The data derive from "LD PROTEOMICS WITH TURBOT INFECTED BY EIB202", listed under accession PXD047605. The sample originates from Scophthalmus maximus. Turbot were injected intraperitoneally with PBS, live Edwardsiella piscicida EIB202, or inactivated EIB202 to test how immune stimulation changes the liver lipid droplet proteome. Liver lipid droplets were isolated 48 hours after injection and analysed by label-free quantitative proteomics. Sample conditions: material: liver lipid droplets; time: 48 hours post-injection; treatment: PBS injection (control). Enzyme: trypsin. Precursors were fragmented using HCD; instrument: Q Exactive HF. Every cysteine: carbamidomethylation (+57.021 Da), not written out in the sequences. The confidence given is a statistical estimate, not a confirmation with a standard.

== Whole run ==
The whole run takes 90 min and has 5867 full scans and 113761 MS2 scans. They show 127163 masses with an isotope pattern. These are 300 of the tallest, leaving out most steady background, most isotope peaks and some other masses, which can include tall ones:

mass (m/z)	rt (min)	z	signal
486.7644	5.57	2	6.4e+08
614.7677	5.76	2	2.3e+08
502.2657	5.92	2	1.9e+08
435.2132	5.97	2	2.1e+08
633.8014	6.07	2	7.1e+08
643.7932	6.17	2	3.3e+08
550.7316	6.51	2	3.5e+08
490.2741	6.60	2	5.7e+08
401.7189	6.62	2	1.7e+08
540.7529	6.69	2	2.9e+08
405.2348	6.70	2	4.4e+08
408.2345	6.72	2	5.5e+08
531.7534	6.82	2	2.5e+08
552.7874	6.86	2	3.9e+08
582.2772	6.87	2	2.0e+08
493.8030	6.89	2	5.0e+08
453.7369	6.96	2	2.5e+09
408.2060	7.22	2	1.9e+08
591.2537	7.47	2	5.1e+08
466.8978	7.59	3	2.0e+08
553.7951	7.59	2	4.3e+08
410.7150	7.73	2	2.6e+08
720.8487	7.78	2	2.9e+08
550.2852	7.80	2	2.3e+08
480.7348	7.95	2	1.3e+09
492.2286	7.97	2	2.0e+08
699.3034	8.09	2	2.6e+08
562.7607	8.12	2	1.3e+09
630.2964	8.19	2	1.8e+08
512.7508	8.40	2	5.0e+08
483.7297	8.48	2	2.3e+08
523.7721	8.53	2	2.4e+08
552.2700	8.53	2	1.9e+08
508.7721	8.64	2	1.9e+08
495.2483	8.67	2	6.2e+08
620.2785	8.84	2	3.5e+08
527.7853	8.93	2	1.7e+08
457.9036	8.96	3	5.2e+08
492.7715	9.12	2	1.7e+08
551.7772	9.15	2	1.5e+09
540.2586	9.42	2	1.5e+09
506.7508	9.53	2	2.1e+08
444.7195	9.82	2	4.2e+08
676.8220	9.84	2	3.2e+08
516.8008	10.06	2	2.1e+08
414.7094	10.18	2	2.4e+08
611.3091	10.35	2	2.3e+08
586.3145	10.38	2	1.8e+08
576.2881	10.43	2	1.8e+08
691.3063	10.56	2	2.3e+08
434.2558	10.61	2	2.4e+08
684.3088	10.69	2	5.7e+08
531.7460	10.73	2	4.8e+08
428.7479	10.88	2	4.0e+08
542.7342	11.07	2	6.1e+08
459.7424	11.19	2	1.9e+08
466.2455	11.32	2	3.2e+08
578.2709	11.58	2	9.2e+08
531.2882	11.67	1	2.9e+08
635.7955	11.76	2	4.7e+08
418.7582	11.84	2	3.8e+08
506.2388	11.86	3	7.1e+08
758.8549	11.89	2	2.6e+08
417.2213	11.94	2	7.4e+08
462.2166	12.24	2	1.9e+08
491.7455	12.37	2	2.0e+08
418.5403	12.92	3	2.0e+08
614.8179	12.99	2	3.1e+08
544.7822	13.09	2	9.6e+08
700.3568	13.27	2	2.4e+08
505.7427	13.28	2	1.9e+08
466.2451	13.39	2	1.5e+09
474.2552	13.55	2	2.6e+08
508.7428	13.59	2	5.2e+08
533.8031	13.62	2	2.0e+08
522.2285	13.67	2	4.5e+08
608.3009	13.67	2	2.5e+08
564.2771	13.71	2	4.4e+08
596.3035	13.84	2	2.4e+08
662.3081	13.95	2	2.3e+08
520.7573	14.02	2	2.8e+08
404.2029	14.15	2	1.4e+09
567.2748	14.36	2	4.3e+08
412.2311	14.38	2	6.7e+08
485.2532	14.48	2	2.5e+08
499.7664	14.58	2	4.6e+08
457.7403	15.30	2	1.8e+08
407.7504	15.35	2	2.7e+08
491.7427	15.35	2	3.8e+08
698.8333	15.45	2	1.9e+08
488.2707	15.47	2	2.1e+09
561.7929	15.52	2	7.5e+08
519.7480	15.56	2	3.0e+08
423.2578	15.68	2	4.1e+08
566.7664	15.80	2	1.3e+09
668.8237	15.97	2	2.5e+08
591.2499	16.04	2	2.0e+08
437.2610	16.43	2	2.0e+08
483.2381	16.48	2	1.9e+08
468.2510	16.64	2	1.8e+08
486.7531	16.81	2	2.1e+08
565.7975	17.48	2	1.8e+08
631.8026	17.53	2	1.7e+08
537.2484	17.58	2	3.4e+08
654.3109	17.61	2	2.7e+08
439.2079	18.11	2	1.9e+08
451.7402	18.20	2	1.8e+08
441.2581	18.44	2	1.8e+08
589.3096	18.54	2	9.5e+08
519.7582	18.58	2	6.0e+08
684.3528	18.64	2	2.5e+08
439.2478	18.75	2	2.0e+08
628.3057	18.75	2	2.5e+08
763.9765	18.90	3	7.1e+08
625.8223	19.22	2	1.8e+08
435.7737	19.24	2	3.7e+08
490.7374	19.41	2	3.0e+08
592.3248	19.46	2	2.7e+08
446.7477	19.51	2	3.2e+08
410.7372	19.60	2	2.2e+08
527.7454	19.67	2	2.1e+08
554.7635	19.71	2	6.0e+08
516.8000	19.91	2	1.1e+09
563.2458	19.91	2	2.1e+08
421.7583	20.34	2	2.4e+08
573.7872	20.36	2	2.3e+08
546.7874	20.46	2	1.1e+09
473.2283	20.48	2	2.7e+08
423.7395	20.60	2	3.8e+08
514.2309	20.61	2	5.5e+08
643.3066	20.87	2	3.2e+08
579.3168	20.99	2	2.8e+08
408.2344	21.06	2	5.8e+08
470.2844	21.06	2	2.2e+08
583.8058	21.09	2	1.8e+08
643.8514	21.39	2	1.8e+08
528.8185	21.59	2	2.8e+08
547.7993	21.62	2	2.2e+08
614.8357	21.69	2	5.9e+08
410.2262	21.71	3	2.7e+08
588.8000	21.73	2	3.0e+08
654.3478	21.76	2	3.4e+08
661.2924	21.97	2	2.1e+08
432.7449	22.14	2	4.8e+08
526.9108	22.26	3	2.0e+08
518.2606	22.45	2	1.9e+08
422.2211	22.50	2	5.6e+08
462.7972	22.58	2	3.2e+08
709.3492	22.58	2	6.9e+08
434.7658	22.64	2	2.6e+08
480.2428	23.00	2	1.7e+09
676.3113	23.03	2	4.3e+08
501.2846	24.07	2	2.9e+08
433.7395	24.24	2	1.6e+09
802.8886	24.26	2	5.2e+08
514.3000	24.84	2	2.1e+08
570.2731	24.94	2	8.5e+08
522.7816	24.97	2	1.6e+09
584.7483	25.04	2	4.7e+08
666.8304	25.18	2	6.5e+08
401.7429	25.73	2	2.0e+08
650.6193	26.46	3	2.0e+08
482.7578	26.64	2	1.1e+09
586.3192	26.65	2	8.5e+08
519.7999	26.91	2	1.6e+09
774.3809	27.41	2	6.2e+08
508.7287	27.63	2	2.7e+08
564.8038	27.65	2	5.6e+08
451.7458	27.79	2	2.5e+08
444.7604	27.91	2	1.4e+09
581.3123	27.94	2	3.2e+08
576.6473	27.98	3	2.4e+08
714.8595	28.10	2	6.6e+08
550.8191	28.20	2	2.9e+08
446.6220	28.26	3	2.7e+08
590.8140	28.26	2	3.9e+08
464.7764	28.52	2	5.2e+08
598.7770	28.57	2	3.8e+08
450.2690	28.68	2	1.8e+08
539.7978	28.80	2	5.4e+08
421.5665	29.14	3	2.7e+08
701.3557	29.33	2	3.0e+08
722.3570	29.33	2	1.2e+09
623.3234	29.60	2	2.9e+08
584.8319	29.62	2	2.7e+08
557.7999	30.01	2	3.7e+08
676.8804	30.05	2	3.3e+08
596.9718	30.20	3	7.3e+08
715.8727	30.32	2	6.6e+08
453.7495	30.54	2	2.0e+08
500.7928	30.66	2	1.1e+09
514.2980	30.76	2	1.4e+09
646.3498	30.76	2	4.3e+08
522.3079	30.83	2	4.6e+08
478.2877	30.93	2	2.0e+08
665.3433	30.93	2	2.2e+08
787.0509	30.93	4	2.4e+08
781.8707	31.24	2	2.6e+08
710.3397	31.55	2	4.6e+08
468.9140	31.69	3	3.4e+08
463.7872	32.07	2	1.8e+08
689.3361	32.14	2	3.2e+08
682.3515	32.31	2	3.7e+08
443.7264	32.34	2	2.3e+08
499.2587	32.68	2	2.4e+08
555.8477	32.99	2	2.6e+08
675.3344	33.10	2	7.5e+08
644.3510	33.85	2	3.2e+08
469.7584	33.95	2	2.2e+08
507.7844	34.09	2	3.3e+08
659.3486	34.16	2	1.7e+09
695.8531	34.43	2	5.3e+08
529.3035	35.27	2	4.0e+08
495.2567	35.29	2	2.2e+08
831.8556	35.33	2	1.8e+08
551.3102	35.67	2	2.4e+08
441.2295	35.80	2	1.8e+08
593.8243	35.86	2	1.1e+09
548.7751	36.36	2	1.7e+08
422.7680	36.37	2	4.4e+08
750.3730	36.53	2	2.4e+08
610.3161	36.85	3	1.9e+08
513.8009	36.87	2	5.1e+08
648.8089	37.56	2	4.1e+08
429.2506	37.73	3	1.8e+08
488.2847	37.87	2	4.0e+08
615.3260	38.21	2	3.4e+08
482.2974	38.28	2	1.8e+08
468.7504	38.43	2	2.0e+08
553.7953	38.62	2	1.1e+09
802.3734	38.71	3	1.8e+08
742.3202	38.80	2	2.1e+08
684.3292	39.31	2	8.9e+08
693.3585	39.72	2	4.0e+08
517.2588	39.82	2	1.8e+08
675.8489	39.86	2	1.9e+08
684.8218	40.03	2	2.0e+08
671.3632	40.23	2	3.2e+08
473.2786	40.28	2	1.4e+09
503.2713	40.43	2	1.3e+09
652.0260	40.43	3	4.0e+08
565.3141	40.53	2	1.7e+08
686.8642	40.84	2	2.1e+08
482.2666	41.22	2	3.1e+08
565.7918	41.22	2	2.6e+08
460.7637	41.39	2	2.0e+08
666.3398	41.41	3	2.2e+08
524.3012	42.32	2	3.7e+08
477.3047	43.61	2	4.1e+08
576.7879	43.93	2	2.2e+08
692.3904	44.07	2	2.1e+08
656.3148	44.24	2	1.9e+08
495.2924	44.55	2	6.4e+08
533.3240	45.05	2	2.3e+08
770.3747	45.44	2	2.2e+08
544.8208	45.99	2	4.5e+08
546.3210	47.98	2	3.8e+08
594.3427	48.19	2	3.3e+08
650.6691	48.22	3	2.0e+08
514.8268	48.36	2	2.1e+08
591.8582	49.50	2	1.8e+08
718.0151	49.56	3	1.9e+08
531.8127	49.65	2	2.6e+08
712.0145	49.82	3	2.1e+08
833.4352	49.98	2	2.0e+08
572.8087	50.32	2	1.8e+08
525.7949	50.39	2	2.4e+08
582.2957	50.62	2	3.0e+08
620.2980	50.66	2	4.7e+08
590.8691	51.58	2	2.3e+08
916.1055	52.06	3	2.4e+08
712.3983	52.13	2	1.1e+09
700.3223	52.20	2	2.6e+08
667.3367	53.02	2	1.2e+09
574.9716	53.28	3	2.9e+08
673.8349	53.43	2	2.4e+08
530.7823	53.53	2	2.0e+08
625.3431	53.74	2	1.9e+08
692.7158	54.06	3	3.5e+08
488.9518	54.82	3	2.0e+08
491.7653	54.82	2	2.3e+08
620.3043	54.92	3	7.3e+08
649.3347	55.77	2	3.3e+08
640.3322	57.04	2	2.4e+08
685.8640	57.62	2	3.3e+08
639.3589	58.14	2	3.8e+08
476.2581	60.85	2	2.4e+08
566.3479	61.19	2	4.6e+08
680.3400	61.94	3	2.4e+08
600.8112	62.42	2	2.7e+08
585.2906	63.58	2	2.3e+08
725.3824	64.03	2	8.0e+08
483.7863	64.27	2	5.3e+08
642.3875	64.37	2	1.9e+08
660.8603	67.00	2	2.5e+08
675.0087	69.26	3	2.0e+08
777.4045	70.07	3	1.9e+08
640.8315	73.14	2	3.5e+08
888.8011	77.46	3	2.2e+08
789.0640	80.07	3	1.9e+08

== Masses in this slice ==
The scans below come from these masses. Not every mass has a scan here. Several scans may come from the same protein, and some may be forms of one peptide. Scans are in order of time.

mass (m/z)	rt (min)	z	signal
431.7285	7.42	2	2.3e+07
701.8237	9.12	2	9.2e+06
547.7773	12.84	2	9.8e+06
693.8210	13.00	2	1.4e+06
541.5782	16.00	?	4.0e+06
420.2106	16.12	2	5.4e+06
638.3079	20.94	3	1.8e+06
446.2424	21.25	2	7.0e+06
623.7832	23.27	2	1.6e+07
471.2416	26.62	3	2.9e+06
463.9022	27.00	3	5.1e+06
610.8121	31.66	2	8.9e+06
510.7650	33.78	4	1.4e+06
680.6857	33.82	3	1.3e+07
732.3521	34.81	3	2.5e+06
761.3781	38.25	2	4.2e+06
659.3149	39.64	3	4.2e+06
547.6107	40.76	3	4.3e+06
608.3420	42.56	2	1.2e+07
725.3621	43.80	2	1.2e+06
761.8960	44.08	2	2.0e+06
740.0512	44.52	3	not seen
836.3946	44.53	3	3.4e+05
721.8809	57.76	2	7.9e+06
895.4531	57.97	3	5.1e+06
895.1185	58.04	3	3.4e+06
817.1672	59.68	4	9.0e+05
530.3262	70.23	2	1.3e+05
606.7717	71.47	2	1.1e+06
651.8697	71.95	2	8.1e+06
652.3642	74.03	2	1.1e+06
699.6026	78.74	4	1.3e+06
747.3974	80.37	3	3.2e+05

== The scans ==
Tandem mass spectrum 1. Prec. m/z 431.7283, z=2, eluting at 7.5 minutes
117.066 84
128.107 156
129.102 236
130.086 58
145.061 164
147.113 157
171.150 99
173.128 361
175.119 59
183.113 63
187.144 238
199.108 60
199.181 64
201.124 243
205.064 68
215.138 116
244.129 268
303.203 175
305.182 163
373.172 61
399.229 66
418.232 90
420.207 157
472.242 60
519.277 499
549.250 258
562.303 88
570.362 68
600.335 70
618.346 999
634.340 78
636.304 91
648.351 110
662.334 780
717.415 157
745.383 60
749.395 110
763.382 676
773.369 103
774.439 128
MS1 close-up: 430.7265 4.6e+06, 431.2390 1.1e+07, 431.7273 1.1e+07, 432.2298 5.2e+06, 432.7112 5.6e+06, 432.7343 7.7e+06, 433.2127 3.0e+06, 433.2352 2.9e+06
Best hit: VTLEDGTK
Reliability: 99%
Other candidates: none
From: Uncharacterized protein (F2P81_016557, A0A2U9AX55)
Identified fragments: 662.33 (y6), 763.38 (y7), 173.13 (a2), 549.25 (y5), 201.12 (b2), 129.10 (y1-H2O), 305.18 (y3), 420.21 (y4), 147.11 (y1), 183.11 (b2-H2O), 130.09 (y1-NH3)
Another precursor seems to contribute: SGVVTDGVK (2+, m/z 431.24): 145.06 (b2), 244.13 (b3), 303.20 (y3), 418.23 (y4), 519.28 (y5), 618.35 (y6), 717.42 (y7), 774.44 (y8)

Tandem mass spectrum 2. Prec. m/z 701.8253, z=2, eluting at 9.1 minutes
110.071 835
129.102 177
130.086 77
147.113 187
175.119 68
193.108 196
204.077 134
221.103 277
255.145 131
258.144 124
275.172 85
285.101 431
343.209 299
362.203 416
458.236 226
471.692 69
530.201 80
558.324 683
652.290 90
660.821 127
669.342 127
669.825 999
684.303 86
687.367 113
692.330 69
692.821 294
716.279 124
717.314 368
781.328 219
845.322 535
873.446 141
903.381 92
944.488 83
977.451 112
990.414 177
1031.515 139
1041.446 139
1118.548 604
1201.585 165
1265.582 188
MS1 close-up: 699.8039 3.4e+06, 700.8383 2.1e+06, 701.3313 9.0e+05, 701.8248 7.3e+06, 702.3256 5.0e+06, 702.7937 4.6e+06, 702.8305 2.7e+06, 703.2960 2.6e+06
Best hit: HM[+15.9949]SSAWEPVSQK
Reliability: 99%
Other candidates: none
From: Uncharacterized protein (F2P81_016557, A0A2U9AX55)
Identified fragments: 669.83 (prec-CH4SO++), 110.07 (immonium H), 558.32 (y5), 1118.55 (y10), 845.32 (b7), 285.10 (b2), 362.20 (y3), 692.82 (prec-H2O++), 221.10 (b2-CH4SO), 781.33 (b7-CH4SO), 1265.58 (y11), 147.11 (y1), 129.10 (y1-H2O), 1201.59 (y11-CH4SO), 873.45 (y7), 1041.45 (b9), 1031.52 (y9), 258.14 (y2-NH3), 716.28 (b6), 687.37 (y6), 977.45 (b9-CH4SO), 275.17 (y2), 944.49 (y8), 530.20 (b5), 130.09 (y1-NH3), 471.69 (b8++)

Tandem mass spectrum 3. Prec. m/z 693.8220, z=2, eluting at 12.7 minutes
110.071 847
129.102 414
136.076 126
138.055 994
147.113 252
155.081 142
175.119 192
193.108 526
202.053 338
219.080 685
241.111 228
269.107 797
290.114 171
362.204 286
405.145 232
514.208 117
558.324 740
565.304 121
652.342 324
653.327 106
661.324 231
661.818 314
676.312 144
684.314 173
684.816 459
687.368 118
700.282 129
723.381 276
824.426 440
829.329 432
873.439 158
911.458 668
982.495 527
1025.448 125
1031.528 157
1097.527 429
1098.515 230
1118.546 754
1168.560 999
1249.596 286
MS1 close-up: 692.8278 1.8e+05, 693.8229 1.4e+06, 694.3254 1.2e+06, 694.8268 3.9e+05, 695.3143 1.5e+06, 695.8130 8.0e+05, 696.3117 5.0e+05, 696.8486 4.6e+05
Relative to scan 2, this peptide measures about 16.01 Da lighter. Recurring here: scan 2's y1, y3, y5, y6, y7, y9 and y10. Shifted by that mass: that scan's b6 to 700.28, b7 to 829.33, b9 to 1025.45, y11 to 1249.60.
Best hit: HMSSAWEPVSQK
Reliability: 90%
Other candidates: none
From: Uncharacterized protein (F2P81_016557, A0A2U9AX55)
Identified fragments: 110.07 (immonium H), 269.11 (b2), 1118.55 (y10), 558.32 (y5), 684.82 (prec-H2O++), 829.33 (b7), 129.10 (y1-H2O), 1249.60 (y11), 362.20 (y3), 147.11 (y1), 241.11 (a2), 873.44 (y7), 1031.53 (y9), 700.28 (b6), 1025.45 (b9), 687.37 (y6), 514.21 (b5)
Another precursor seems to contribute: AM[+15.9949]ADASTASGYGIR (2+, m/z 693.82): 175.12 (y1), 219.08 (b2), 290.11 (b3), 405.15 (b4), 652.34 (y6), 723.38 (y7), 824.43 (y8), 911.46 (y9), 982.50 (y10), 1097.53 (y11), 1168.56 (y12)

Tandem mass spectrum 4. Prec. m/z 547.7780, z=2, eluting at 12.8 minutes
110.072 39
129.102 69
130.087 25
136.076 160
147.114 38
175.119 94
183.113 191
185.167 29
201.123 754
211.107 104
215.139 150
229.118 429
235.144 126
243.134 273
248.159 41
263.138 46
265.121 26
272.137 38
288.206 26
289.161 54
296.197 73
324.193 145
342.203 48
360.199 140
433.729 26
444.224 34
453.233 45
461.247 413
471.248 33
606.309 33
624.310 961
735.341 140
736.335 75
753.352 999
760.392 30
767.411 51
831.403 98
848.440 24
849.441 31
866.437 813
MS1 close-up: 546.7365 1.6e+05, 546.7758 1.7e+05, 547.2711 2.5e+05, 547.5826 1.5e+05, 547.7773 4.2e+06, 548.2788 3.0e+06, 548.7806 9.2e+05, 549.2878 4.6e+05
Best hit: EVIEYTANR
Reliability: 99%
Other candidates: none
From: Protein disulfide-isomerase (pdia2, A0A8D2ZKW6)
Identified fragments: 753.35 (y6), 624.31 (y5), 866.44 (y7), 201.12 (a2), 229.12 (b2), 461.25 (y4), 243.13 (int. IE), 136.08 (immonium Y), 215.14 (int. IE-CO), 324.19 (b3-H2O), 360.20 (y3), 735.34 (y6-H2O), 211.11 (b2-H2O), 175.12 (y1), 289.16 (y2), 342.20 (b3), 453.23 (b4-H2O), 272.14 (y2-NH3), 444.22 (y4-NH3), 471.25 (b4)

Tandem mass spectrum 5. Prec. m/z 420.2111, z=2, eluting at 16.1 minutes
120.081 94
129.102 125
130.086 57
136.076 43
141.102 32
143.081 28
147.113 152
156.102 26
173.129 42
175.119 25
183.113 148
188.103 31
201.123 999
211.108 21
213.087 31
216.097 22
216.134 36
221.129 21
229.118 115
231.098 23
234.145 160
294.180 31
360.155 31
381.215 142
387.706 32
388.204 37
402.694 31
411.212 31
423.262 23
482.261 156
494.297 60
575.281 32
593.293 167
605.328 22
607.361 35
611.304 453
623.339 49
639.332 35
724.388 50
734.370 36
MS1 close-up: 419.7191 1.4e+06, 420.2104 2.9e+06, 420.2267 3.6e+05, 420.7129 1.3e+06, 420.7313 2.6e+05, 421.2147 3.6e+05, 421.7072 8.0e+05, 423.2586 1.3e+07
Best hit: DLETFSK
Reliability: 99%
Other candidates: none
From: Protein disulfide-isomerase (pdia2, A0A8D2ZKW6)
Identified fragments: 201.12 (a2), 611.30 (y5), 593.29 (y5-H2O), 234.15 (y2), 482.26 (y4), 147.11 (y1), 381.22 (y3), 129.10 (y1-H2O), 229.12 (b2), 120.08 (immonium F), 130.09 (y1-NH3), 724.39 (y6), 216.13 (y2-H2O), 213.09 (int. ET-H2O), 231.10 (int. ET), 211.11 (b2-H2O)

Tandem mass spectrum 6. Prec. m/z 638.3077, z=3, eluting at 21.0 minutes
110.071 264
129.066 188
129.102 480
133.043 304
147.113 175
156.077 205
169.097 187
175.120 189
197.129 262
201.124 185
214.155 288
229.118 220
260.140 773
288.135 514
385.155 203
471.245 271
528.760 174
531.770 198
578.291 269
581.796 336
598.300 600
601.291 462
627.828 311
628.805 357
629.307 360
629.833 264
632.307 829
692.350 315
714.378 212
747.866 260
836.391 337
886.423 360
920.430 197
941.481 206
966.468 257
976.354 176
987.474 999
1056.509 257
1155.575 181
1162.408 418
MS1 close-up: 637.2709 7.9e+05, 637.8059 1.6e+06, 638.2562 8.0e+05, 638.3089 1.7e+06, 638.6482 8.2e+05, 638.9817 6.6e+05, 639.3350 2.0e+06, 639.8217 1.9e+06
Best hit: QLCQEVVDGSAKPYYR
Reliability: 90%
Other candidates: none
From: Protein disulfide-isomerase (pdia2, A0A8D2ZKW6)
Identified fragments: 632.31 (prec-H2O+++), 598.30 (y4), 836.39 (y14++), 692.35 (y12++), 627.83 (y11++), 133.04 (immonium C(cam)), 214.16 (a2), 471.25 (y8++), 578.29 (y10++), 747.87 (y13-NH3++), 1056.51 (y9), 941.48 (y8), 385.16 (b3-NH3), 175.12 (y1), 1155.58 (y10), 528.76 (y9++)

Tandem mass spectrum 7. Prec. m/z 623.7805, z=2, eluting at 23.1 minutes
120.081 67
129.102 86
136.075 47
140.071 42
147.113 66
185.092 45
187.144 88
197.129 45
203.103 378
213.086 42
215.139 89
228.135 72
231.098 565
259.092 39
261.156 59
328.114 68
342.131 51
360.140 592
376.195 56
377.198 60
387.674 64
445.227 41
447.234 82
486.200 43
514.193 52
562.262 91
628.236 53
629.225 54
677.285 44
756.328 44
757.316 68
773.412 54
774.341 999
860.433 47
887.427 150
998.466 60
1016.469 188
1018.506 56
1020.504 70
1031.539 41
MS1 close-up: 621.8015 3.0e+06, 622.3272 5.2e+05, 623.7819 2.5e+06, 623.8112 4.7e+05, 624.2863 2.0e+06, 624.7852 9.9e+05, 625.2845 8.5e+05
Best hit: TEEIPDDWNK
Reliability: 99%
Other candidates: none
From: Protein disulfide-isomerase (pdia2, A0A8D2ZKW6)
Identified fragments: 774.34 (y6), 360.14 (b3), 231.10 (b2), 203.10 (a2), 1016.47 (y8), 887.43 (y7), 562.26 (y4), 129.10 (y1-H2O), 447.23 (y3), 328.11 (int. PDD), 757.32 (y6-NH3), 147.11 (y1), 387.67 (y6++), 998.47 (y8-H2O), 261.16 (y2), 628.24 (int. PDDWN), 514.19 (int. PDDW), 342.13 (b3-H2O), 677.29 (y5), 756.33 (y6-H2O), 213.09 (b2-H2O), 259.09 (int. EE)

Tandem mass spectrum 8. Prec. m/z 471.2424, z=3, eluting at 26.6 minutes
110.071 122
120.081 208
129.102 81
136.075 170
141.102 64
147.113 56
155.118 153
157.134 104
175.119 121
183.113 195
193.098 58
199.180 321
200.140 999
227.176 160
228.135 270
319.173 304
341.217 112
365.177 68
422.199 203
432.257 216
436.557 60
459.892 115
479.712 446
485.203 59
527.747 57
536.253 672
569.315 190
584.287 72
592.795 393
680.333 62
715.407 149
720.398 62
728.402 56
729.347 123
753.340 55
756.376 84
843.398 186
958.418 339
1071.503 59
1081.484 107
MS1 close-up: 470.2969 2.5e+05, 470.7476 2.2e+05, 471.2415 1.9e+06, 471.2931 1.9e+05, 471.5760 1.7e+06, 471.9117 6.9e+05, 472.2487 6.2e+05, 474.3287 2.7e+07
Best hit: NLLLDNCHLGSR
Reliability: 99%
Other candidates: none
From: Uncharacterized protein (F2P81_016557, A0A2U9AX55)
Identified fragments: 200.14 (a2), 536.25 (y9++), 479.71 (y8++), 592.80 (y10++), 958.42 (y8), 199.18 (int. LL-CO), 319.17 (y3), 228.14 (b2), 432.26 (y4), 422.20 (y7++), 569.32 (y5), 843.40 (b7), 227.18 (int. LL), 729.35 (y6), 110.07 (immonium H), 175.12 (y1), 341.22 (b3), 584.29 (y10-NH3++), 365.18 (y6++), 1071.50 (y9)

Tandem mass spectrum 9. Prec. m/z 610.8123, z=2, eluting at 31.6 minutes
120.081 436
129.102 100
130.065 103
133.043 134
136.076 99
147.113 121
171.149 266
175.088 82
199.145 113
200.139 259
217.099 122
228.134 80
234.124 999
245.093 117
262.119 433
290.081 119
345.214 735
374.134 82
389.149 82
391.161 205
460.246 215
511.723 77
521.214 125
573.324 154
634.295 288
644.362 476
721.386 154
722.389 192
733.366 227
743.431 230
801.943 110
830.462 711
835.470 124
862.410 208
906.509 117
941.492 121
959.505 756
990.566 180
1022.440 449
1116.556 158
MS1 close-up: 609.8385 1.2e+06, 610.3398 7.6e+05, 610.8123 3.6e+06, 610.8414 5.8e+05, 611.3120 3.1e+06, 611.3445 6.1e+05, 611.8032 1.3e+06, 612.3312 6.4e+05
Best hit: NFESVALDPTK
Reliability: 99%
Other candidates: none
From: Protein disulfide-isomerase (pdia2, A0A8D2ZKW6)
Identified fragments: 234.12 (a2), 959.51 (y9), 345.21 (y3), 830.46 (y8), 644.36 (y6), 120.08 (immonium F), 262.12 (b2), 743.43 (y7), 460.25 (y4), 391.16 (b3), 573.32 (y5), 147.11 (y1), 941.49 (y9-H2O), 245.09 (b2-NH3), 129.10 (y1-H2O), 374.13 (b3-NH3)

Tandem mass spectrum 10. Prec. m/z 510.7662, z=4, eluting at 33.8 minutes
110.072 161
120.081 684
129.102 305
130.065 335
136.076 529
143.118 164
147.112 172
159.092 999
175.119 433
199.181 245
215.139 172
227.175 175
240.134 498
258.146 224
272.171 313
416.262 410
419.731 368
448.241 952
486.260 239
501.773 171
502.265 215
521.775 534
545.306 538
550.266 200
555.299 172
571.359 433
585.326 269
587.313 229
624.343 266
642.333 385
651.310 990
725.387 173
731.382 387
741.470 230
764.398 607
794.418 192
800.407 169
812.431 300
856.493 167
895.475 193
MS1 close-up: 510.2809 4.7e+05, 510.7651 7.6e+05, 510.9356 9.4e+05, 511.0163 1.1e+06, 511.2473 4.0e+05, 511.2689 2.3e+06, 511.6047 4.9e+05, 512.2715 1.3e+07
Best hit: RPLEGATSWFGPVSHSGVR
Reliability: 99%
Other candidates: none
From: Uncharacterized protein (F2P81_016557, A0A2U9AX55)
Identified fragments: 159.09 (immonium W), 448.24 (y9++), 120.08 (immonium F), 521.78 (y10++), 240.13 (b4-NH3++), 175.12 (y1), 642.33 (y6), 419.73 (y8++), 812.43 (b8), 624.34 (b6), 895.48 (y9), 794.42 (b8-H2O), 725.39 (b7), 555.30 (y5), 110.07 (immonium H)
Another precursor seems to contribute: KDELVTNWEQIR (3+, m/z 510.94): 416.26 (y3), 486.26 (b4), 545.31 (y4), 585.33 (b5), 731.38 (y5)

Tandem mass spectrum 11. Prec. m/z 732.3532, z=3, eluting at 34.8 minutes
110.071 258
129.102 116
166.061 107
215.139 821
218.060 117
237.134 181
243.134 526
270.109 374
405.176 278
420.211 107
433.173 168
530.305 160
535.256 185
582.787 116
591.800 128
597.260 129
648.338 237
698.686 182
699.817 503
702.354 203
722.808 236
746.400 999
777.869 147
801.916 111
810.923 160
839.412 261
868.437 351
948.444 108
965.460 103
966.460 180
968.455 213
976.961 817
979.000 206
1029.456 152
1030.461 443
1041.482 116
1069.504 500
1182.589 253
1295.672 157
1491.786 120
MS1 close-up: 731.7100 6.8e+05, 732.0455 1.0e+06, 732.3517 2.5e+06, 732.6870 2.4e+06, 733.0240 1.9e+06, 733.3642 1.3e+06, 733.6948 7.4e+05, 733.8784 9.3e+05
Best hit: LEGCDEPVLITEHGDLGQGR
Reliability: 99%
Other candidates: none
From: F-actin-capping protein subunit alpha (F2P81_011522, A0A6A4SWF9)
Identified fragments: 746.40 (y14++), 215.14 (a2), 976.96 (y18++), 243.13 (b2), 1069.50 (y10), 868.44 (y16++), 839.41 (y8), 110.07 (immonium H), 1182.59 (y11), 648.34 (y12++), 968.46 (y9), 702.35 (y7), 535.26 (y10++), 530.31 (y5), 810.92 (y15++), 1295.67 (y12), 591.80 (y11++), 1491.79 (y14), 218.06 (int. GC), 1041.48 (y19++), 582.79 (y11-H2O++), 801.92 (y15-H2O++), 948.44 (y17++), 420.21 (y8++)

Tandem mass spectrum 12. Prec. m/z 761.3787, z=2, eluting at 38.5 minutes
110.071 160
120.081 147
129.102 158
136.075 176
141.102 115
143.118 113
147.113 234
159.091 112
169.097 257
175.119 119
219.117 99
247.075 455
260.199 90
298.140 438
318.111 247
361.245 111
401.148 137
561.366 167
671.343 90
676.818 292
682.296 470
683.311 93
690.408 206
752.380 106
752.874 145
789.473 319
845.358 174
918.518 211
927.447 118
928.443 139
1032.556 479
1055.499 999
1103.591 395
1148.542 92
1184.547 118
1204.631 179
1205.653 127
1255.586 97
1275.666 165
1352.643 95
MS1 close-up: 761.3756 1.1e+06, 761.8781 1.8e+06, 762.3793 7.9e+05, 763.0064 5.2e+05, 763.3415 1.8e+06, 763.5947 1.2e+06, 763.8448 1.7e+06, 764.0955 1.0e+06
Best hit: MDATANEVESLTIK
Reliability: 99%
Other candidates: none
From: Protein disulfide-isomerase (pdia2, A0A8D2ZKW6)
Identified fragments: 1032.56 (y9), 247.08 (b2), 1103.59 (y10), 789.47 (y7), 318.11 (b3), 147.11 (y1), 918.52 (y8), 690.41 (y6), 1204.63 (y11), 561.37 (y5), 1275.67 (y12), 129.10 (y1-H2O), 752.87 (prec-NH3++), 401.15 (b4-H2O), 361.25 (y3), 752.38 (prec-H2O++), 260.20 (y2)
Another precursor seems to contribute: GIPAEPLYPSYCR (2+, m/z 761.87): 175.12 (y1), 682.30 (y5), 845.36 (y6), 1055.50 (y8), 1184.55 (y9), 1255.59 (y10)

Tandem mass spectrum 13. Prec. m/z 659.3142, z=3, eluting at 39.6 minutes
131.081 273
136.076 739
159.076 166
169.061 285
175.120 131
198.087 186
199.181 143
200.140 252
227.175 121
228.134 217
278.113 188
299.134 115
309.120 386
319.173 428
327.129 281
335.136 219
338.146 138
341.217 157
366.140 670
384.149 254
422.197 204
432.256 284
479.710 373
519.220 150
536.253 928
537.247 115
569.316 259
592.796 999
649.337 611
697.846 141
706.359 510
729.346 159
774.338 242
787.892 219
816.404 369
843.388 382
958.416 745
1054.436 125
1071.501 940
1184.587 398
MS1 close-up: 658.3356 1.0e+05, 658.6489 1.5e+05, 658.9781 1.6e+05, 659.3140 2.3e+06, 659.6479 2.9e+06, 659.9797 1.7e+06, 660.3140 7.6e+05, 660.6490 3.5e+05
Relative to scan 8, the neutral mass is about 564.22 Da heavier. The peaks in common include that scan's y5, y6, y7++, y8, y8++, y9, y9++ and y10++.
Best hit: EGGTGYNLLLDNCHLGSR
Reliability: 99%
Other candidates: none
From: Uncharacterized protein (F2P81_016557, A0A2U9AX55)
Identified fragments: 592.80 (y10++), 1071.50 (y9), 536.25 (y9++), 958.42 (y8), 136.08 (immonium Y), 649.34 (y11++), 706.36 (y12++), 319.17 (y3), 1184.59 (y10), 843.39 (y7), 479.71 (y8++), 816.40 (y14++), 169.06 (b2-H2O), 432.26 (y4), 327.13 (b4-H2O), 569.32 (y5), 384.15 (b5-H2O), 200.14 (int. NL-CO), 774.34 (b8-H2O), 335.14 (int. GYN), 787.89 (y13++), 228.13 (int. NL), 422.20 (y7++), 278.11 (int. YN), 159.08 (a2), 729.35 (y6), 341.22 (int. NLL), 199.18 (int. LL-CO), 697.85 (y12-NH3++), 175.12 (y1), 227.18 (int. LL)

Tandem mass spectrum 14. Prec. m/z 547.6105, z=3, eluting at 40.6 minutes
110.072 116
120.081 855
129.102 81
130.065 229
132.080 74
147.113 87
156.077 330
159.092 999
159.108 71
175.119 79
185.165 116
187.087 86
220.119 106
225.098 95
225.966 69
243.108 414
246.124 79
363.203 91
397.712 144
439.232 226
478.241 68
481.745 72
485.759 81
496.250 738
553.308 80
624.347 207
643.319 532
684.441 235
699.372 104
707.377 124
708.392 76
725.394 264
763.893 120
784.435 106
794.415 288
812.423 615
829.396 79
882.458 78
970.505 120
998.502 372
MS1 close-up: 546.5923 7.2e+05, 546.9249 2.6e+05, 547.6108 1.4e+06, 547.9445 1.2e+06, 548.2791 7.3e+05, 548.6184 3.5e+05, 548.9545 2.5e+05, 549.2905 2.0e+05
Against scan 10, the neutral mass is about 399.23 Da lighter. Shared peaks include scan 10's b6, b7 and b8. Moved by the same mass, divided by the ion's charge: that scan's y5 to 156.08 (y1 here), y6 to 243.11 (y2 here), y8++ to 220.12 (y4++ here), y9 to 496.25 (y5 here).
Best hit: RPLEGATSWFGPVSH
Reliability: 99%
Other candidates: none
From: Uncharacterized protein (F2P81_016557, A0A2U9AX55)
Identified fragments: 159.09 (immonium W), 120.08 (immonium F), 496.25 (y5), 812.42 (b8), 643.32 (y6), 243.11 (y2), 998.50 (b9), 156.08 (y1), 794.42 (b8-H2O), 725.39 (b7), 439.23 (y4), 624.35 (b6), 397.71 (b8-H2O++), 707.38 (b7-H2O), 970.51 (a9), 110.07 (immonium H), 784.44 (a8), 220.12 (y4++), 225.10 (y2-H2O), 363.20 (b7++), 553.31 (b5), 829.40 (y7), 175.12 (b3-H2O++), 478.24 (y5-H2O)

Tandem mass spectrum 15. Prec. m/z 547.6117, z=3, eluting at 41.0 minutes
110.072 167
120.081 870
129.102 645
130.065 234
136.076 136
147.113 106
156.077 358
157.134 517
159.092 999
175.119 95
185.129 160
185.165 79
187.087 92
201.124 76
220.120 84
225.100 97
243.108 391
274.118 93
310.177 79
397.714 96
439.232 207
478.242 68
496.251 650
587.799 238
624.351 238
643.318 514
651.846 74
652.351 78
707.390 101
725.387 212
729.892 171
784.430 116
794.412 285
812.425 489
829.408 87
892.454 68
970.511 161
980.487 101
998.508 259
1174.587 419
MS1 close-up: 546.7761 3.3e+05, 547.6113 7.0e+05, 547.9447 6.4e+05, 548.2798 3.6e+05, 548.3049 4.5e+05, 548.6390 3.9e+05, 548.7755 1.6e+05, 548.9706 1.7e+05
Same precursor as scan 14 and at about the same time. Shared peaks include scan 14's b9, y1, y2, y4, y4++, y5, y6 and y7.
Best hit: RPLEGATSWFGPVSH
Reliability: 99%
Other candidates: none
From: Uncharacterized protein (F2P81_016557, A0A2U9AX55)
Identified fragments: 159.09 (immonium W), 120.08 (immonium F), 496.25 (y5), 643.32 (y6), 812.43 (b8), 243.11 (y2), 156.08 (y1), 794.41 (b8-H2O), 998.51 (b9), 624.35 (b6), 725.39 (b7), 439.23 (y4), 110.07 (immonium H), 970.51 (a9), 784.43 (a8), 980.49 (b9-H2O), 707.39 (b7-H2O), 225.10 (y2-H2O), 397.71 (b8-H2O++), 175.12 (b3-H2O++), 274.12 (int. SW), 829.41 (y7), 220.12 (y4++), 478.24 (y5-H2O)

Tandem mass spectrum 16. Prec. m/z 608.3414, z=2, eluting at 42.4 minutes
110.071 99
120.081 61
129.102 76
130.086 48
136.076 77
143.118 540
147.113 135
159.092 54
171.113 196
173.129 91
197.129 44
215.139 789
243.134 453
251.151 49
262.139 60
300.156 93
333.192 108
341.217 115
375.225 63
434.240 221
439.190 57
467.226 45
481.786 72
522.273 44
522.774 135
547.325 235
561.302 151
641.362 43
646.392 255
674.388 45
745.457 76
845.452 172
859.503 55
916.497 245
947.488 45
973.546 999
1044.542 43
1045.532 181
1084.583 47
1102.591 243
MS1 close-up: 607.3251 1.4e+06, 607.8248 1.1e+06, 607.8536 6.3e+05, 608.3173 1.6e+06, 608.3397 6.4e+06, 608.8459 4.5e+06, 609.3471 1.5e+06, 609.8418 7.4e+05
Best hit: LEGGNVVLTWK
Reliability: 99%
Other candidates: none
From: Ricin B lectin domain-containing protein (SMAX5B_015295, A0A2U9BE92)
Identified fragments: 973.55 (y9), 215.14 (a2), 243.13 (b2), 646.39 (y5), 1102.59 (y10), 547.33 (y4), 434.24 (y3), 147.11 (y1), 333.19 (y2), 300.16 (b3), 129.10 (y1-H2O), 745.46 (y6), 859.50 (y7), 159.09 (immonium W), 130.09 (y1-NH3), 1084.58 (y10-H2O)
Another precursor seems to contribute: GIEAGNIWLDK (2+, m/z 608.32): 171.11 (b2), 262.14 (y2), 375.23 (y3), 561.30 (y4), 674.39 (y5), 845.45 (y7), 1045.53 (y9)

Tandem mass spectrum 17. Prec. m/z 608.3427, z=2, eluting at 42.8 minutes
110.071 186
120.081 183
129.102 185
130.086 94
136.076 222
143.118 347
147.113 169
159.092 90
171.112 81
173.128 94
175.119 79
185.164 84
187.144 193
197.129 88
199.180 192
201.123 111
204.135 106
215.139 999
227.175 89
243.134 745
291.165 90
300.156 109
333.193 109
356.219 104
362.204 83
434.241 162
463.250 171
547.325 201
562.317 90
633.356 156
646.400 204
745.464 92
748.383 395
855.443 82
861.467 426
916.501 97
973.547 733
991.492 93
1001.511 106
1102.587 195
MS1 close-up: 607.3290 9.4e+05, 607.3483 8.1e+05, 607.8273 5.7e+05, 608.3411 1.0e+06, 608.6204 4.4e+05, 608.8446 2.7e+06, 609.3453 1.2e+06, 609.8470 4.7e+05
Same precursor as scan 16 and at about the same time. Shared peaks include scan 16's y1, y2, y3, y4, y5, y6, y9 and y10.
Best hit: LEGGNVVLTWK
Reliability: 99%
Other candidates: none
From: Ricin B lectin domain-containing protein (SMAX5B_015295, A0A2U9BE92)
Identified fragments: 215.14 (a2), 243.13 (b2), 973.55 (y9), 646.40 (y5), 547.33 (y4), 1102.59 (y10), 129.10 (y1-H2O), 147.11 (y1), 434.24 (y3), 300.16 (b3), 333.19 (y2), 130.09 (y1-NH3), 745.46 (y6), 159.09 (immonium W)

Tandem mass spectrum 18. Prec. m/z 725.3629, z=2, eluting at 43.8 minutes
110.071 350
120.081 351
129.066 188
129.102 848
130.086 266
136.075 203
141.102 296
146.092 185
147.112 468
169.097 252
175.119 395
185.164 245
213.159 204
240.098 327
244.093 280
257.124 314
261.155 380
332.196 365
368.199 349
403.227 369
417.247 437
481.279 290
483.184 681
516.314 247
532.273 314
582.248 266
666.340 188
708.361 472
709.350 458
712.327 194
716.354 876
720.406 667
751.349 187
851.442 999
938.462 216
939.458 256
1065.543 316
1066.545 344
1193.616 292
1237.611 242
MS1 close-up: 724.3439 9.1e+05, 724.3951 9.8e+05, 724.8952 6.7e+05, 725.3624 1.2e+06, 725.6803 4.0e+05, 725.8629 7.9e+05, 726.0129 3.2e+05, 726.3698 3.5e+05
Best hit: QQQDVMGFLAANK
Reliability: 99%
Other candidates: none
From: SH3 domain-binding glutamic acid-rich-like protein 1 (SMAX5B_019028, A0A2U9CC02)
Identified fragments: 851.44 (y8), 716.35 (prec-H2O++), 129.10 (y1-H2O), 483.18 (b4-NH3), 720.41 (y7), 147.11 (y1), 261.16 (y2), 403.23 (y4), 332.20 (y3), 120.08 (immonium F), 1066.55 (y10 13C), 240.10 (b2-NH3), 1065.54 (y10), 257.12 (b2), 1193.62 (y11), 244.09 (int. QD), 582.25 (b5-NH3), 130.09 (y1-NH3), 516.31 (y5)

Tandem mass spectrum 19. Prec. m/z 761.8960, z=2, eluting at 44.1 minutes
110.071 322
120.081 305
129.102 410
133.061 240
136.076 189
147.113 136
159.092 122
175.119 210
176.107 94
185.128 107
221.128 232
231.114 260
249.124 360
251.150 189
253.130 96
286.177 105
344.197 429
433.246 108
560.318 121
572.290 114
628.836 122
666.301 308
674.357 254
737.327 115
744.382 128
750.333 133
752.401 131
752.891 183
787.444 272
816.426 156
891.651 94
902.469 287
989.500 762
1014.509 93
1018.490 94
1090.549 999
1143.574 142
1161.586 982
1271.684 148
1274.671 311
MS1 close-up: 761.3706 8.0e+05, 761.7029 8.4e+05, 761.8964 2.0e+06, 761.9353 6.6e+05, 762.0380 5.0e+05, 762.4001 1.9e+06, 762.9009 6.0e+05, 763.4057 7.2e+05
Best hit: FTIATSDLNANSLR
Reliability: 99%
Other candidates: none
From: Protein disulfide-isomerase (pdia2, A0A8D2ZKW6)
Identified fragments: 1090.55 (y10), 1161.59 (y11), 989.50 (y9), 344.20 (b3-H2O), 249.12 (b2), 1274.67 (y12), 120.08 (immonium F), 902.47 (y8), 787.44 (y7), 231.11 (b2-H2O), 674.36 (y6), 221.13 (a2), 175.12 (y1), 752.89 (prec-H2O++), 1143.57 (y11-H2O), 628.84 (y12-H2O++), 560.32 (y5), 572.29 (y11-H2O++), 433.25 (b4), 185.13 (int. IA), 286.18 (int. TIA)

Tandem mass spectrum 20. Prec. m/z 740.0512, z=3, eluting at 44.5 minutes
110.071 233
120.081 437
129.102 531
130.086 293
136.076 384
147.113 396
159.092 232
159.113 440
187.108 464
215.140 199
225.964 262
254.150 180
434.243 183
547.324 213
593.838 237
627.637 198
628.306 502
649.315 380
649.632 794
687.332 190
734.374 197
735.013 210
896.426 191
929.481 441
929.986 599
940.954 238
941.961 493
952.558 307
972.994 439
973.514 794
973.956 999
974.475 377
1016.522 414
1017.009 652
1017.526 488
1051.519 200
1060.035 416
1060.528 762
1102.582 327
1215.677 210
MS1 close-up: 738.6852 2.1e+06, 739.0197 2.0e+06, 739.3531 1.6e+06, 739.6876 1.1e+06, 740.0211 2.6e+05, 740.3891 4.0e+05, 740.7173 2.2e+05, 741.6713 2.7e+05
Compared with scan 17, the neutral mass is about 1002.46 Da heavier. Shared peaks include that scan's y1, y3, y4 and y10.
Best hit: VSSSN[+0.9840]GEVNKLEGGNVVLTWK
Reliability: 75%
Other candidates: VSSSNGEVN[+0.9840]KLEGGNVVLTWK [10%]; another sequence or form [15%]
From: Ricin B lectin domain-containing protein (SMAX5B_015295, A0A2U9BE92)
Identified fragments for the first candidate: 1060.53 (y20++ 13C), 929.99 (y17++ 13C), 129.10 (y1-H2O), 187.11 (b2), 929.48 (y17++), 159.11 (a2), 972.99 (y18++), 1060.04 (y20++), 1016.52 (y19++), 147.11 (y1), 1102.58 (y10), 130.09 (y1-NH3), 159.09 (immonium W), 547.32 (y4), 1215.68 (y11), 1051.52 (y20-NH3++), 734.37 (prec-NH3+++), 434.24 (y3)

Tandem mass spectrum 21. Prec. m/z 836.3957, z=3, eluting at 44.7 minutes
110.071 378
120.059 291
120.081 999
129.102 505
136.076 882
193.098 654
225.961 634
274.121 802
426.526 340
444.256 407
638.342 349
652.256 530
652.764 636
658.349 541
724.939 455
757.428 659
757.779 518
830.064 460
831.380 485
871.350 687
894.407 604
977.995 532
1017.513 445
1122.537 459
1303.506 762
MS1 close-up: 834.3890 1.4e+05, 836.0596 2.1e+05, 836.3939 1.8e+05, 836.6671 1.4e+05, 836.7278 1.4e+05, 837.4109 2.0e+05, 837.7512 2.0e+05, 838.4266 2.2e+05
Best hit: no reliable match

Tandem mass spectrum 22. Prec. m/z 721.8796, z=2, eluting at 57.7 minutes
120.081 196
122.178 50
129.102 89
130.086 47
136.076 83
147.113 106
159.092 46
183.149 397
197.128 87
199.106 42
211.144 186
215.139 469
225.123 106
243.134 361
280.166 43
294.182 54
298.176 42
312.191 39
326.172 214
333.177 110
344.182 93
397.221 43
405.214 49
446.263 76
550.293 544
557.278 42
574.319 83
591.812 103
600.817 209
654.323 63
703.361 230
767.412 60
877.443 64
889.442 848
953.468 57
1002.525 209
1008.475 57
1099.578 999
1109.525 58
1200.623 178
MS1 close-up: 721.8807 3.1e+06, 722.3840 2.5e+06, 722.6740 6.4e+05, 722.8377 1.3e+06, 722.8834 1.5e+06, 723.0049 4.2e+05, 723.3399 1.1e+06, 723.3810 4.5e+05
Best hit: ELTPIWEQLGEK
Reliability: 99%
Other candidates: none
From: Protein disulfide-isomerase (pdia2, A0A8D2ZKW6)
Identified fragments: 1099.58 (y9), 889.44 (y7), 550.29 (y9++), 215.14 (a2), 183.15 (int. PI-CO), 243.13 (b2), 703.36 (y6), 326.17 (b3-H2O), 600.82 (y10++), 1002.53 (y8), 211.14 (int. PI), 1200.62 (y10), 333.18 (y3), 147.11 (y1), 225.12 (b2-H2O), 591.81 (y10-H2O++), 344.18 (b3), 129.10 (y1-H2O), 574.32 (y5), 446.26 (y4), 654.32 (int. PIWEQ), 767.41 (int. PIWEQL), 294.18 (int. LTP-H2O), 130.09 (y1-NH3), 159.09 (immonium W), 397.22 (int. PIW), 199.11 (int. TP), 312.19 (int. LTP)

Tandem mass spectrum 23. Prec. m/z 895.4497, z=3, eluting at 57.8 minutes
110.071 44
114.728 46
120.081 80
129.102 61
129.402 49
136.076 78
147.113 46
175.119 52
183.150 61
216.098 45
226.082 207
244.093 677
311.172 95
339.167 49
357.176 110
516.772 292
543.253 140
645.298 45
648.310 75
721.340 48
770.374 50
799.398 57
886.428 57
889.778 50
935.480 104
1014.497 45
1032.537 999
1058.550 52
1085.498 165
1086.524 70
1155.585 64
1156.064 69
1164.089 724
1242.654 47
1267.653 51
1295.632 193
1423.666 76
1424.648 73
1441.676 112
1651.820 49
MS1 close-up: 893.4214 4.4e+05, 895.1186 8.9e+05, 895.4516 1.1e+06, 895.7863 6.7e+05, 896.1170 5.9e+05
Best hit: ENIPDEFRPATGNPLPPQIFSESK via the M+1 peak
Reliability: 90%
Other candidates: none
From: SH3 domain-binding glutamic acid-rich-like protein 1 (SMAX5B_019028, A0A2U9CC02)
Identified fragments: 1032.54 (y9), 1164.09 (y21++), 244.09 (b2), 516.77 (y9++), 226.08 (b2-H2O), 1441.68 (b13), 357.18 (b3), 935.48 (y8), 120.08 (immonium F), 1423.67 (b13-H2O), 1424.65 (b13-NH3), 1155.59 (y21-NH3++), 129.10 (y1-H2O), 1651.82 (b15), 339.17 (b3-H2O), 721.34 (b13++), 147.11 (y1), 645.30 (int. PDEFR), 216.10 (a2)

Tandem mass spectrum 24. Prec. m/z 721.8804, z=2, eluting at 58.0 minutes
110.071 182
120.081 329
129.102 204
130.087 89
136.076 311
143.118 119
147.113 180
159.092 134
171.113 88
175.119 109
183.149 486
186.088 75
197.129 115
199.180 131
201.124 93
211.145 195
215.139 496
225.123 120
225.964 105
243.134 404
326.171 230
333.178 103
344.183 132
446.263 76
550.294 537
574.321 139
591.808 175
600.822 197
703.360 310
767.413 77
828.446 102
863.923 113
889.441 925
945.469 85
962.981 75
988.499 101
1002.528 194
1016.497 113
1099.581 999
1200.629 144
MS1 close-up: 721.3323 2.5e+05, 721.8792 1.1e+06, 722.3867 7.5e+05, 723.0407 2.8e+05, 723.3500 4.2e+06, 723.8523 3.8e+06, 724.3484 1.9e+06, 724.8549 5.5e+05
The same precursor as scan 22 and at about the same time. The peaks in common include that scan's y5, y6, y7, y8, y9, y9++, y10 and y10++.
Best hit: ELTPIWEQLGEK
Reliability: 99%
Other candidates: none
From: Protein disulfide-isomerase (pdia2, A0A8D2ZKW6)
Identified fragments: 1099.58 (y9), 889.44 (y7), 550.29 (y9++), 215.14 (a2), 183.15 (int. PI-CO), 243.13 (b2), 703.36 (y6), 326.17 (b3-H2O), 129.10 (y1-H2O), 600.82 (y10++), 211.15 (int. PI), 1002.53 (y8), 147.11 (y1), 591.81 (y10-H2O++), 1200.63 (y10), 574.32 (y5), 159.09 (immonium W), 344.18 (b3), 225.12 (b2-H2O), 143.12 (int. LG-CO), 333.18 (y3), 130.09 (y1-NH3), 171.11 (int. LG), 767.41 (int. PIWEQL), 446.26 (y4)

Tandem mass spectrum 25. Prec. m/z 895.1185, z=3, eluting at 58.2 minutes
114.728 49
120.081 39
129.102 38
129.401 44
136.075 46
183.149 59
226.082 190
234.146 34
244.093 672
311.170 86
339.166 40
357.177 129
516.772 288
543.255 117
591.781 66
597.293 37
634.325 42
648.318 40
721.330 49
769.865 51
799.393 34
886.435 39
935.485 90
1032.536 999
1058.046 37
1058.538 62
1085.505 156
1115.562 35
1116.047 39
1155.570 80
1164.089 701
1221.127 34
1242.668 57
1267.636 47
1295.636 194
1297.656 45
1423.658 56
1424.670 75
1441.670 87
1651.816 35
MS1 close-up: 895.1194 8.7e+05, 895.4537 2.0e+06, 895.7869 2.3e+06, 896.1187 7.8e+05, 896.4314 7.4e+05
Best hit: ENIPDEFRPATGNPLPPQIFSESK
Reliability: 90%
Other candidates: none
From: SH3 domain-binding glutamic acid-rich-like protein 1 (SMAX5B_019028, A0A2U9CC02)
Identified fragments: 1032.54 (y9), 1164.09 (y21++), 244.09 (b2), 516.77 (y9++), 226.08 (b2-H2O), 357.18 (b3), 935.49 (y8), 1441.67 (b13), 1155.57 (y21-NH3++), 1424.67 (b13-H2O 13C), 1058.54 (y19++ 13C), 1242.67 (y11), 1423.66 (b13-H2O), 769.87 (b14++), 339.17 (b3-H2O), 120.08 (immonium F), 129.10 (y1-H2O), 1058.05 (y19++), 597.29 (y5), 1651.82 (b15), 1115.56 (y20++), 234.15 (y2)

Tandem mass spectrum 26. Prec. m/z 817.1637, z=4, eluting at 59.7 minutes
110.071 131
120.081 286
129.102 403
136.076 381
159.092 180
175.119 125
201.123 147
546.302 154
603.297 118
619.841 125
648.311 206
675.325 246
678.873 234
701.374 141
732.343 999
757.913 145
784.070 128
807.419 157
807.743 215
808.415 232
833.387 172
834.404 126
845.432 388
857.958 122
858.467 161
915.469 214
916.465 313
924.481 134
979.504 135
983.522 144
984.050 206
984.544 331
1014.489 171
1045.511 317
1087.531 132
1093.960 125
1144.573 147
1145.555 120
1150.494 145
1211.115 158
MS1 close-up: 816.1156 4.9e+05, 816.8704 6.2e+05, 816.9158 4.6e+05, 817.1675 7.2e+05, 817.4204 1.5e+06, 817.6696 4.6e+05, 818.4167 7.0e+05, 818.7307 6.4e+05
Best hit: none found

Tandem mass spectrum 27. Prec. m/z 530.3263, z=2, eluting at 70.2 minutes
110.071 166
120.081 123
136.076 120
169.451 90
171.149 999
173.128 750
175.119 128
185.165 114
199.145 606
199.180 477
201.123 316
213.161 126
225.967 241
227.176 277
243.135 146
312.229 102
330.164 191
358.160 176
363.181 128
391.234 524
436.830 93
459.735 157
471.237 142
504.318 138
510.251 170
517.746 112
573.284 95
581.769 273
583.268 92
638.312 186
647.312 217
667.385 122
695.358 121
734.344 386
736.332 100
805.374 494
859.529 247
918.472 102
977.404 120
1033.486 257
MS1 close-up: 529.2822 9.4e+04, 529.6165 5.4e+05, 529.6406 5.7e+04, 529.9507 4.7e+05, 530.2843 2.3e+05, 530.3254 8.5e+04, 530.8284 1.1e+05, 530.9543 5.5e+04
Best hit: SLELIIPFK
Reliability: 95%
Other candidates: none
From: Protein disulfide-isomerase (pdia2, A0A8D2ZKW6)
Identified fragments: 173.13 (a2), 391.23 (y3), 201.12 (b2), 859.53 (y7), 330.16 (b3), 504.32 (y4), 120.08 (immonium F)

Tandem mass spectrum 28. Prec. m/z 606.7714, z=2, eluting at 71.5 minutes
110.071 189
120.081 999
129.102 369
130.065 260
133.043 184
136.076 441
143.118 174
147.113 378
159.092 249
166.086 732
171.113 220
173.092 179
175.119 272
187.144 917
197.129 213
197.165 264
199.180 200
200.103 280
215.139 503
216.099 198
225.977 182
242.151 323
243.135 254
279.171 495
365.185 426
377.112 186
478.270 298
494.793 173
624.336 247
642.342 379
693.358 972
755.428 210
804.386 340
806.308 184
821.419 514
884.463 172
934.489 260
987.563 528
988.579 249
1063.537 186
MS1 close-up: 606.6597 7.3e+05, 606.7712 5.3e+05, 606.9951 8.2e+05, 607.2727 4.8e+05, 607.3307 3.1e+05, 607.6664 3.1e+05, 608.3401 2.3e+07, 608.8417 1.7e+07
Best hit: no peptide assigned

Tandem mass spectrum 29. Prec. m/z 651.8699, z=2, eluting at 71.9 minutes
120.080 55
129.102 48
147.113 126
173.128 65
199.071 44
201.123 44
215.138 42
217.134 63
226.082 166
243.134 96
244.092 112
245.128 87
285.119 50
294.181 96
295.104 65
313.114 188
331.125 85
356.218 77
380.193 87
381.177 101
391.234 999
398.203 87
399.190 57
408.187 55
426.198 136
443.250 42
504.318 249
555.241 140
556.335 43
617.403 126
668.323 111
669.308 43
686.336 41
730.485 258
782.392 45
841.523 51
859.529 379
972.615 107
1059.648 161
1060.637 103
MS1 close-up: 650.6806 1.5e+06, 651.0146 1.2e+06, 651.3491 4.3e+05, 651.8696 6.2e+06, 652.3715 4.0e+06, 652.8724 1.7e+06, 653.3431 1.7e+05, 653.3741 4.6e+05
Against scan 27, this peptide measures about 243.09 Da heavier. Recurring here: that scan's y3, y4 and y7.
Best hit: ENSLELIIPFK
Reliability: 99%
Other candidates: none
From: Protein disulfide-isomerase (pdia2, A0A8D2ZKW6)
Identified fragments: 391.23 (y3), 859.53 (y7), 730.49 (y6), 504.32 (y4), 313.11 (b3-H2O), 226.08 (b2-H2O), 1059.65 (y9), 555.24 (b5-H2O), 426.20 (b4-H2O), 147.11 (y1), 617.40 (y5), 244.09 (b2), 668.32 (b6-H2O), 972.62 (y8), 294.18 (y2), 243.13 (int. LE), 245.13 (int. PF), 331.13 (b3), 356.22 (int. LEL), 173.13 (int. SL-CO), 217.13 (int. PF-CO), 120.08 (immonium F), 841.52 (y7-H2O), 129.10 (y1-H2O), 782.39 (b7-NH3), 201.12 (int. SL), 669.31 (b6-NH3), 215.14 (int. LE-CO), 443.25 (int. SLEL), 686.34 (b6)

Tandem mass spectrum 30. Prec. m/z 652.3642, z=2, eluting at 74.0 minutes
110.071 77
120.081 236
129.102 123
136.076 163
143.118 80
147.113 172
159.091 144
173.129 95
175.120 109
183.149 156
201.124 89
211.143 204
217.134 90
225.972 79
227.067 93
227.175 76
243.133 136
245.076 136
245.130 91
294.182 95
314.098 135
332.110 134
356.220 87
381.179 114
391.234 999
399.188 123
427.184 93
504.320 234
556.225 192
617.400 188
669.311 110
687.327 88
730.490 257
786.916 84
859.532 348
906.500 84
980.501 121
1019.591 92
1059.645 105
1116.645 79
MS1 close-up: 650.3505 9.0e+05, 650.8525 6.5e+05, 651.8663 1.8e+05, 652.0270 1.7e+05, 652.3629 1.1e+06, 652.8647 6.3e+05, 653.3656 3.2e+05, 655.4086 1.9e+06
Relative to scan 29, the neutral mass is about 0.99 Da heavier. Recurring here: that scan's y1, y2, y3, y4, y5, y6, y7 and y9. Moved by the same mass: scan 29's b2 to 245.08, b3 to 332.11, b6 to 687.33.
Best hit: EN[+0.9840]SLELIIPFK
Reliability: 95%
Other candidates: none
From: Protein disulfide-isomerase (pdia2, A0A8D2ZKW6)
Identified fragments: 391.23 (y3), 859.53 (y7), 730.49 (y6), 120.08 (immonium F), 504.32 (y4), 211.14 (int. IP), 556.23 (b5-H2O), 617.40 (y5), 147.11 (y1), 183.15 (int. IP-CO), 245.08 (b2), 243.13 (int. LE), 314.10 (b3-H2O), 332.11 (b3), 129.10 (y1-H2O), 669.31 (b6-H2O), 1059.65 (y9), 173.13 (int. SL-CO), 294.18 (y2), 227.07 (b2-H2O), 427.18 (b4-H2O), 245.13 (int. PF), 217.13 (int. PF-CO), 201.12 (int. SL), 687.33 (b6), 356.22 (int. LEL), 227.18 (int. LI)

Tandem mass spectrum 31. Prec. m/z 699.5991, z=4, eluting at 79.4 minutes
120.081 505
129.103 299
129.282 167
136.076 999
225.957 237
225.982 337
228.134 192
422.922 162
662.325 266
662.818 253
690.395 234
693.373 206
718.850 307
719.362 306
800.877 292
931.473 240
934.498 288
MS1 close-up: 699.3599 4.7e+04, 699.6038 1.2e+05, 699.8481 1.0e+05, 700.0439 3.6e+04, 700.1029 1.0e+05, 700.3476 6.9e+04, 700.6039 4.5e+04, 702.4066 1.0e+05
Best hit: unidentified

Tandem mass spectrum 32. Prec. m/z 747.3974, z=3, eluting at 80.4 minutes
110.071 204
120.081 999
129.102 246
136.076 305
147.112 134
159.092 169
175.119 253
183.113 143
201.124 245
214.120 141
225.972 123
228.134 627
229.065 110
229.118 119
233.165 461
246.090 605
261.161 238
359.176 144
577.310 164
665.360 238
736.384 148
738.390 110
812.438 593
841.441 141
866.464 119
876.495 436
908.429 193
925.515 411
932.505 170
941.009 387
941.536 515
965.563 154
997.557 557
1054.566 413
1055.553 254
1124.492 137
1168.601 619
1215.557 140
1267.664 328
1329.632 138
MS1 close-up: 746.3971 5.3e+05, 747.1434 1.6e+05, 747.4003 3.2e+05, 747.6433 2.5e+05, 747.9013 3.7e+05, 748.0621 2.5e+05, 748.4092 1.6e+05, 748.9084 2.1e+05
Best hit: no confident match

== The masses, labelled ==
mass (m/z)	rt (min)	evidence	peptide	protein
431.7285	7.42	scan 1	VTLEDGTK	Uncharacterized protein (A0A2U9AX55)
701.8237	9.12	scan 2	HM[+15.9949]SSAWEPVSQK	Uncharacterized protein (A0A2U9AX55)
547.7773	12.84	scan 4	EVIEYTANR	pdia2
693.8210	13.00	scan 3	HMSSAWEPVSQK	Uncharacterized protein (A0A2U9AX55)
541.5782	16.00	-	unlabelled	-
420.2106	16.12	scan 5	DLETFSK	pdia2
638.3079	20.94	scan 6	QLCQEVVDGSAKPYYR	pdia2
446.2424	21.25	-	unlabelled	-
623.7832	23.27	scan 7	TEEIPDDWNK	pdia2
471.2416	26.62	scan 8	NLLLDNCHLGSR	Uncharacterized protein (A0A2U9AX55)
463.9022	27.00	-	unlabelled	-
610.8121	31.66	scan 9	NFESVALDPTK	pdia2
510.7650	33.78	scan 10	RPLEGATSWFGPVSHSGVR	Uncharacterized protein (A0A2U9AX55)
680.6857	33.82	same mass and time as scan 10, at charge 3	RPLEGATSWFGPVSHSGVR	Uncharacterized protein (A0A2U9AX55)
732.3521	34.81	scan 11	LEGCDEPVLITEHGDLGQGR	F-actin-capping protein subunit alpha (A0A6A4SWF9)
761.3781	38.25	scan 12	MDATANEVESLTIK	pdia2
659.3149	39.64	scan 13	EGGTGYNLLLDNCHLGSR	Uncharacterized protein (A0A2U9AX55)
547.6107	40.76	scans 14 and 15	RPLEGATSWFGPVSH	Uncharacterized protein (A0A2U9AX55)
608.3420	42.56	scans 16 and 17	LEGGNVVLTWK	Ricin B lectin domain-containing protein (A0A2U9BE92)
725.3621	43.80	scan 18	QQQDVMGFLAANK	SH3 domain-binding glutamic acid-rich-like protein 1 (A0A2U9CC02)
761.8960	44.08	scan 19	FTIATSDLNANSLR	pdia2
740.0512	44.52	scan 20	VSSSN[+0.9840]GEVNKLEGGNVVLTWK (site uncertain)	Ricin B lectin domain-containing protein (A0A2U9BE92)
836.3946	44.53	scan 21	unlabelled	-
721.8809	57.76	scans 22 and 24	ELTPIWEQLGEK	pdia2
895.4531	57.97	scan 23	ENIPDEFRPATGNPLPPQIFSESK via the M+1 peak	SH3 domain-binding glutamic acid-rich-like protein 1 (A0A2U9CC02)
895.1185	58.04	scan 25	ENIPDEFRPATGNPLPPQIFSESK	SH3 domain-binding glutamic acid-rich-like protein 1 (A0A2U9CC02)
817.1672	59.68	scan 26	unlabelled	-
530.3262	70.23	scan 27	SLELIIPFK	pdia2
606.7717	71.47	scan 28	unlabelled	-
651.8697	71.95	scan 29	ENSLELIIPFK	pdia2
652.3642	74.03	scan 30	EN[+0.9840]SLELIIPFK	pdia2
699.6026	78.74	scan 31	unlabelled	-
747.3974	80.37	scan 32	unlabelled	-

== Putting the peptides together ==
- Scans 1, 2, 3, 8, 10, 13, 14 and 15: 6 peptides of Uncharacterized protein (F2P81_016557, A0A2U9AX55). These scans cover residues 59-85, 107-118 and 132-149 of its 154 residues.
- Scans 4, 5, 6, 7, 9, 12, 19, 22, 24, 27, 29 and 30: 10 peptides of Protein disulfide-isomerase (pdia2, A0A8D2ZKW6). These scans cover residues 287-297, 381-420, 430-440, 456-467, 479-492 and 506-521 of its 589 residues.
- Scans 16, 17 and 20: 2 peptides of Ricin B lectin domain-containing protein (SMAX5B_015295, A0A2U9BE92). These scans cover residues 260-280 of its 303 residues.
- Scans 18, 23 and 25: 2 peptides of SH3 domain-binding glutamic acid-rich-like protein 1 (SMAX5B_019028, A0A2U9CC02). These scans cover residues 113-125 and 145-168 of its 209 residues.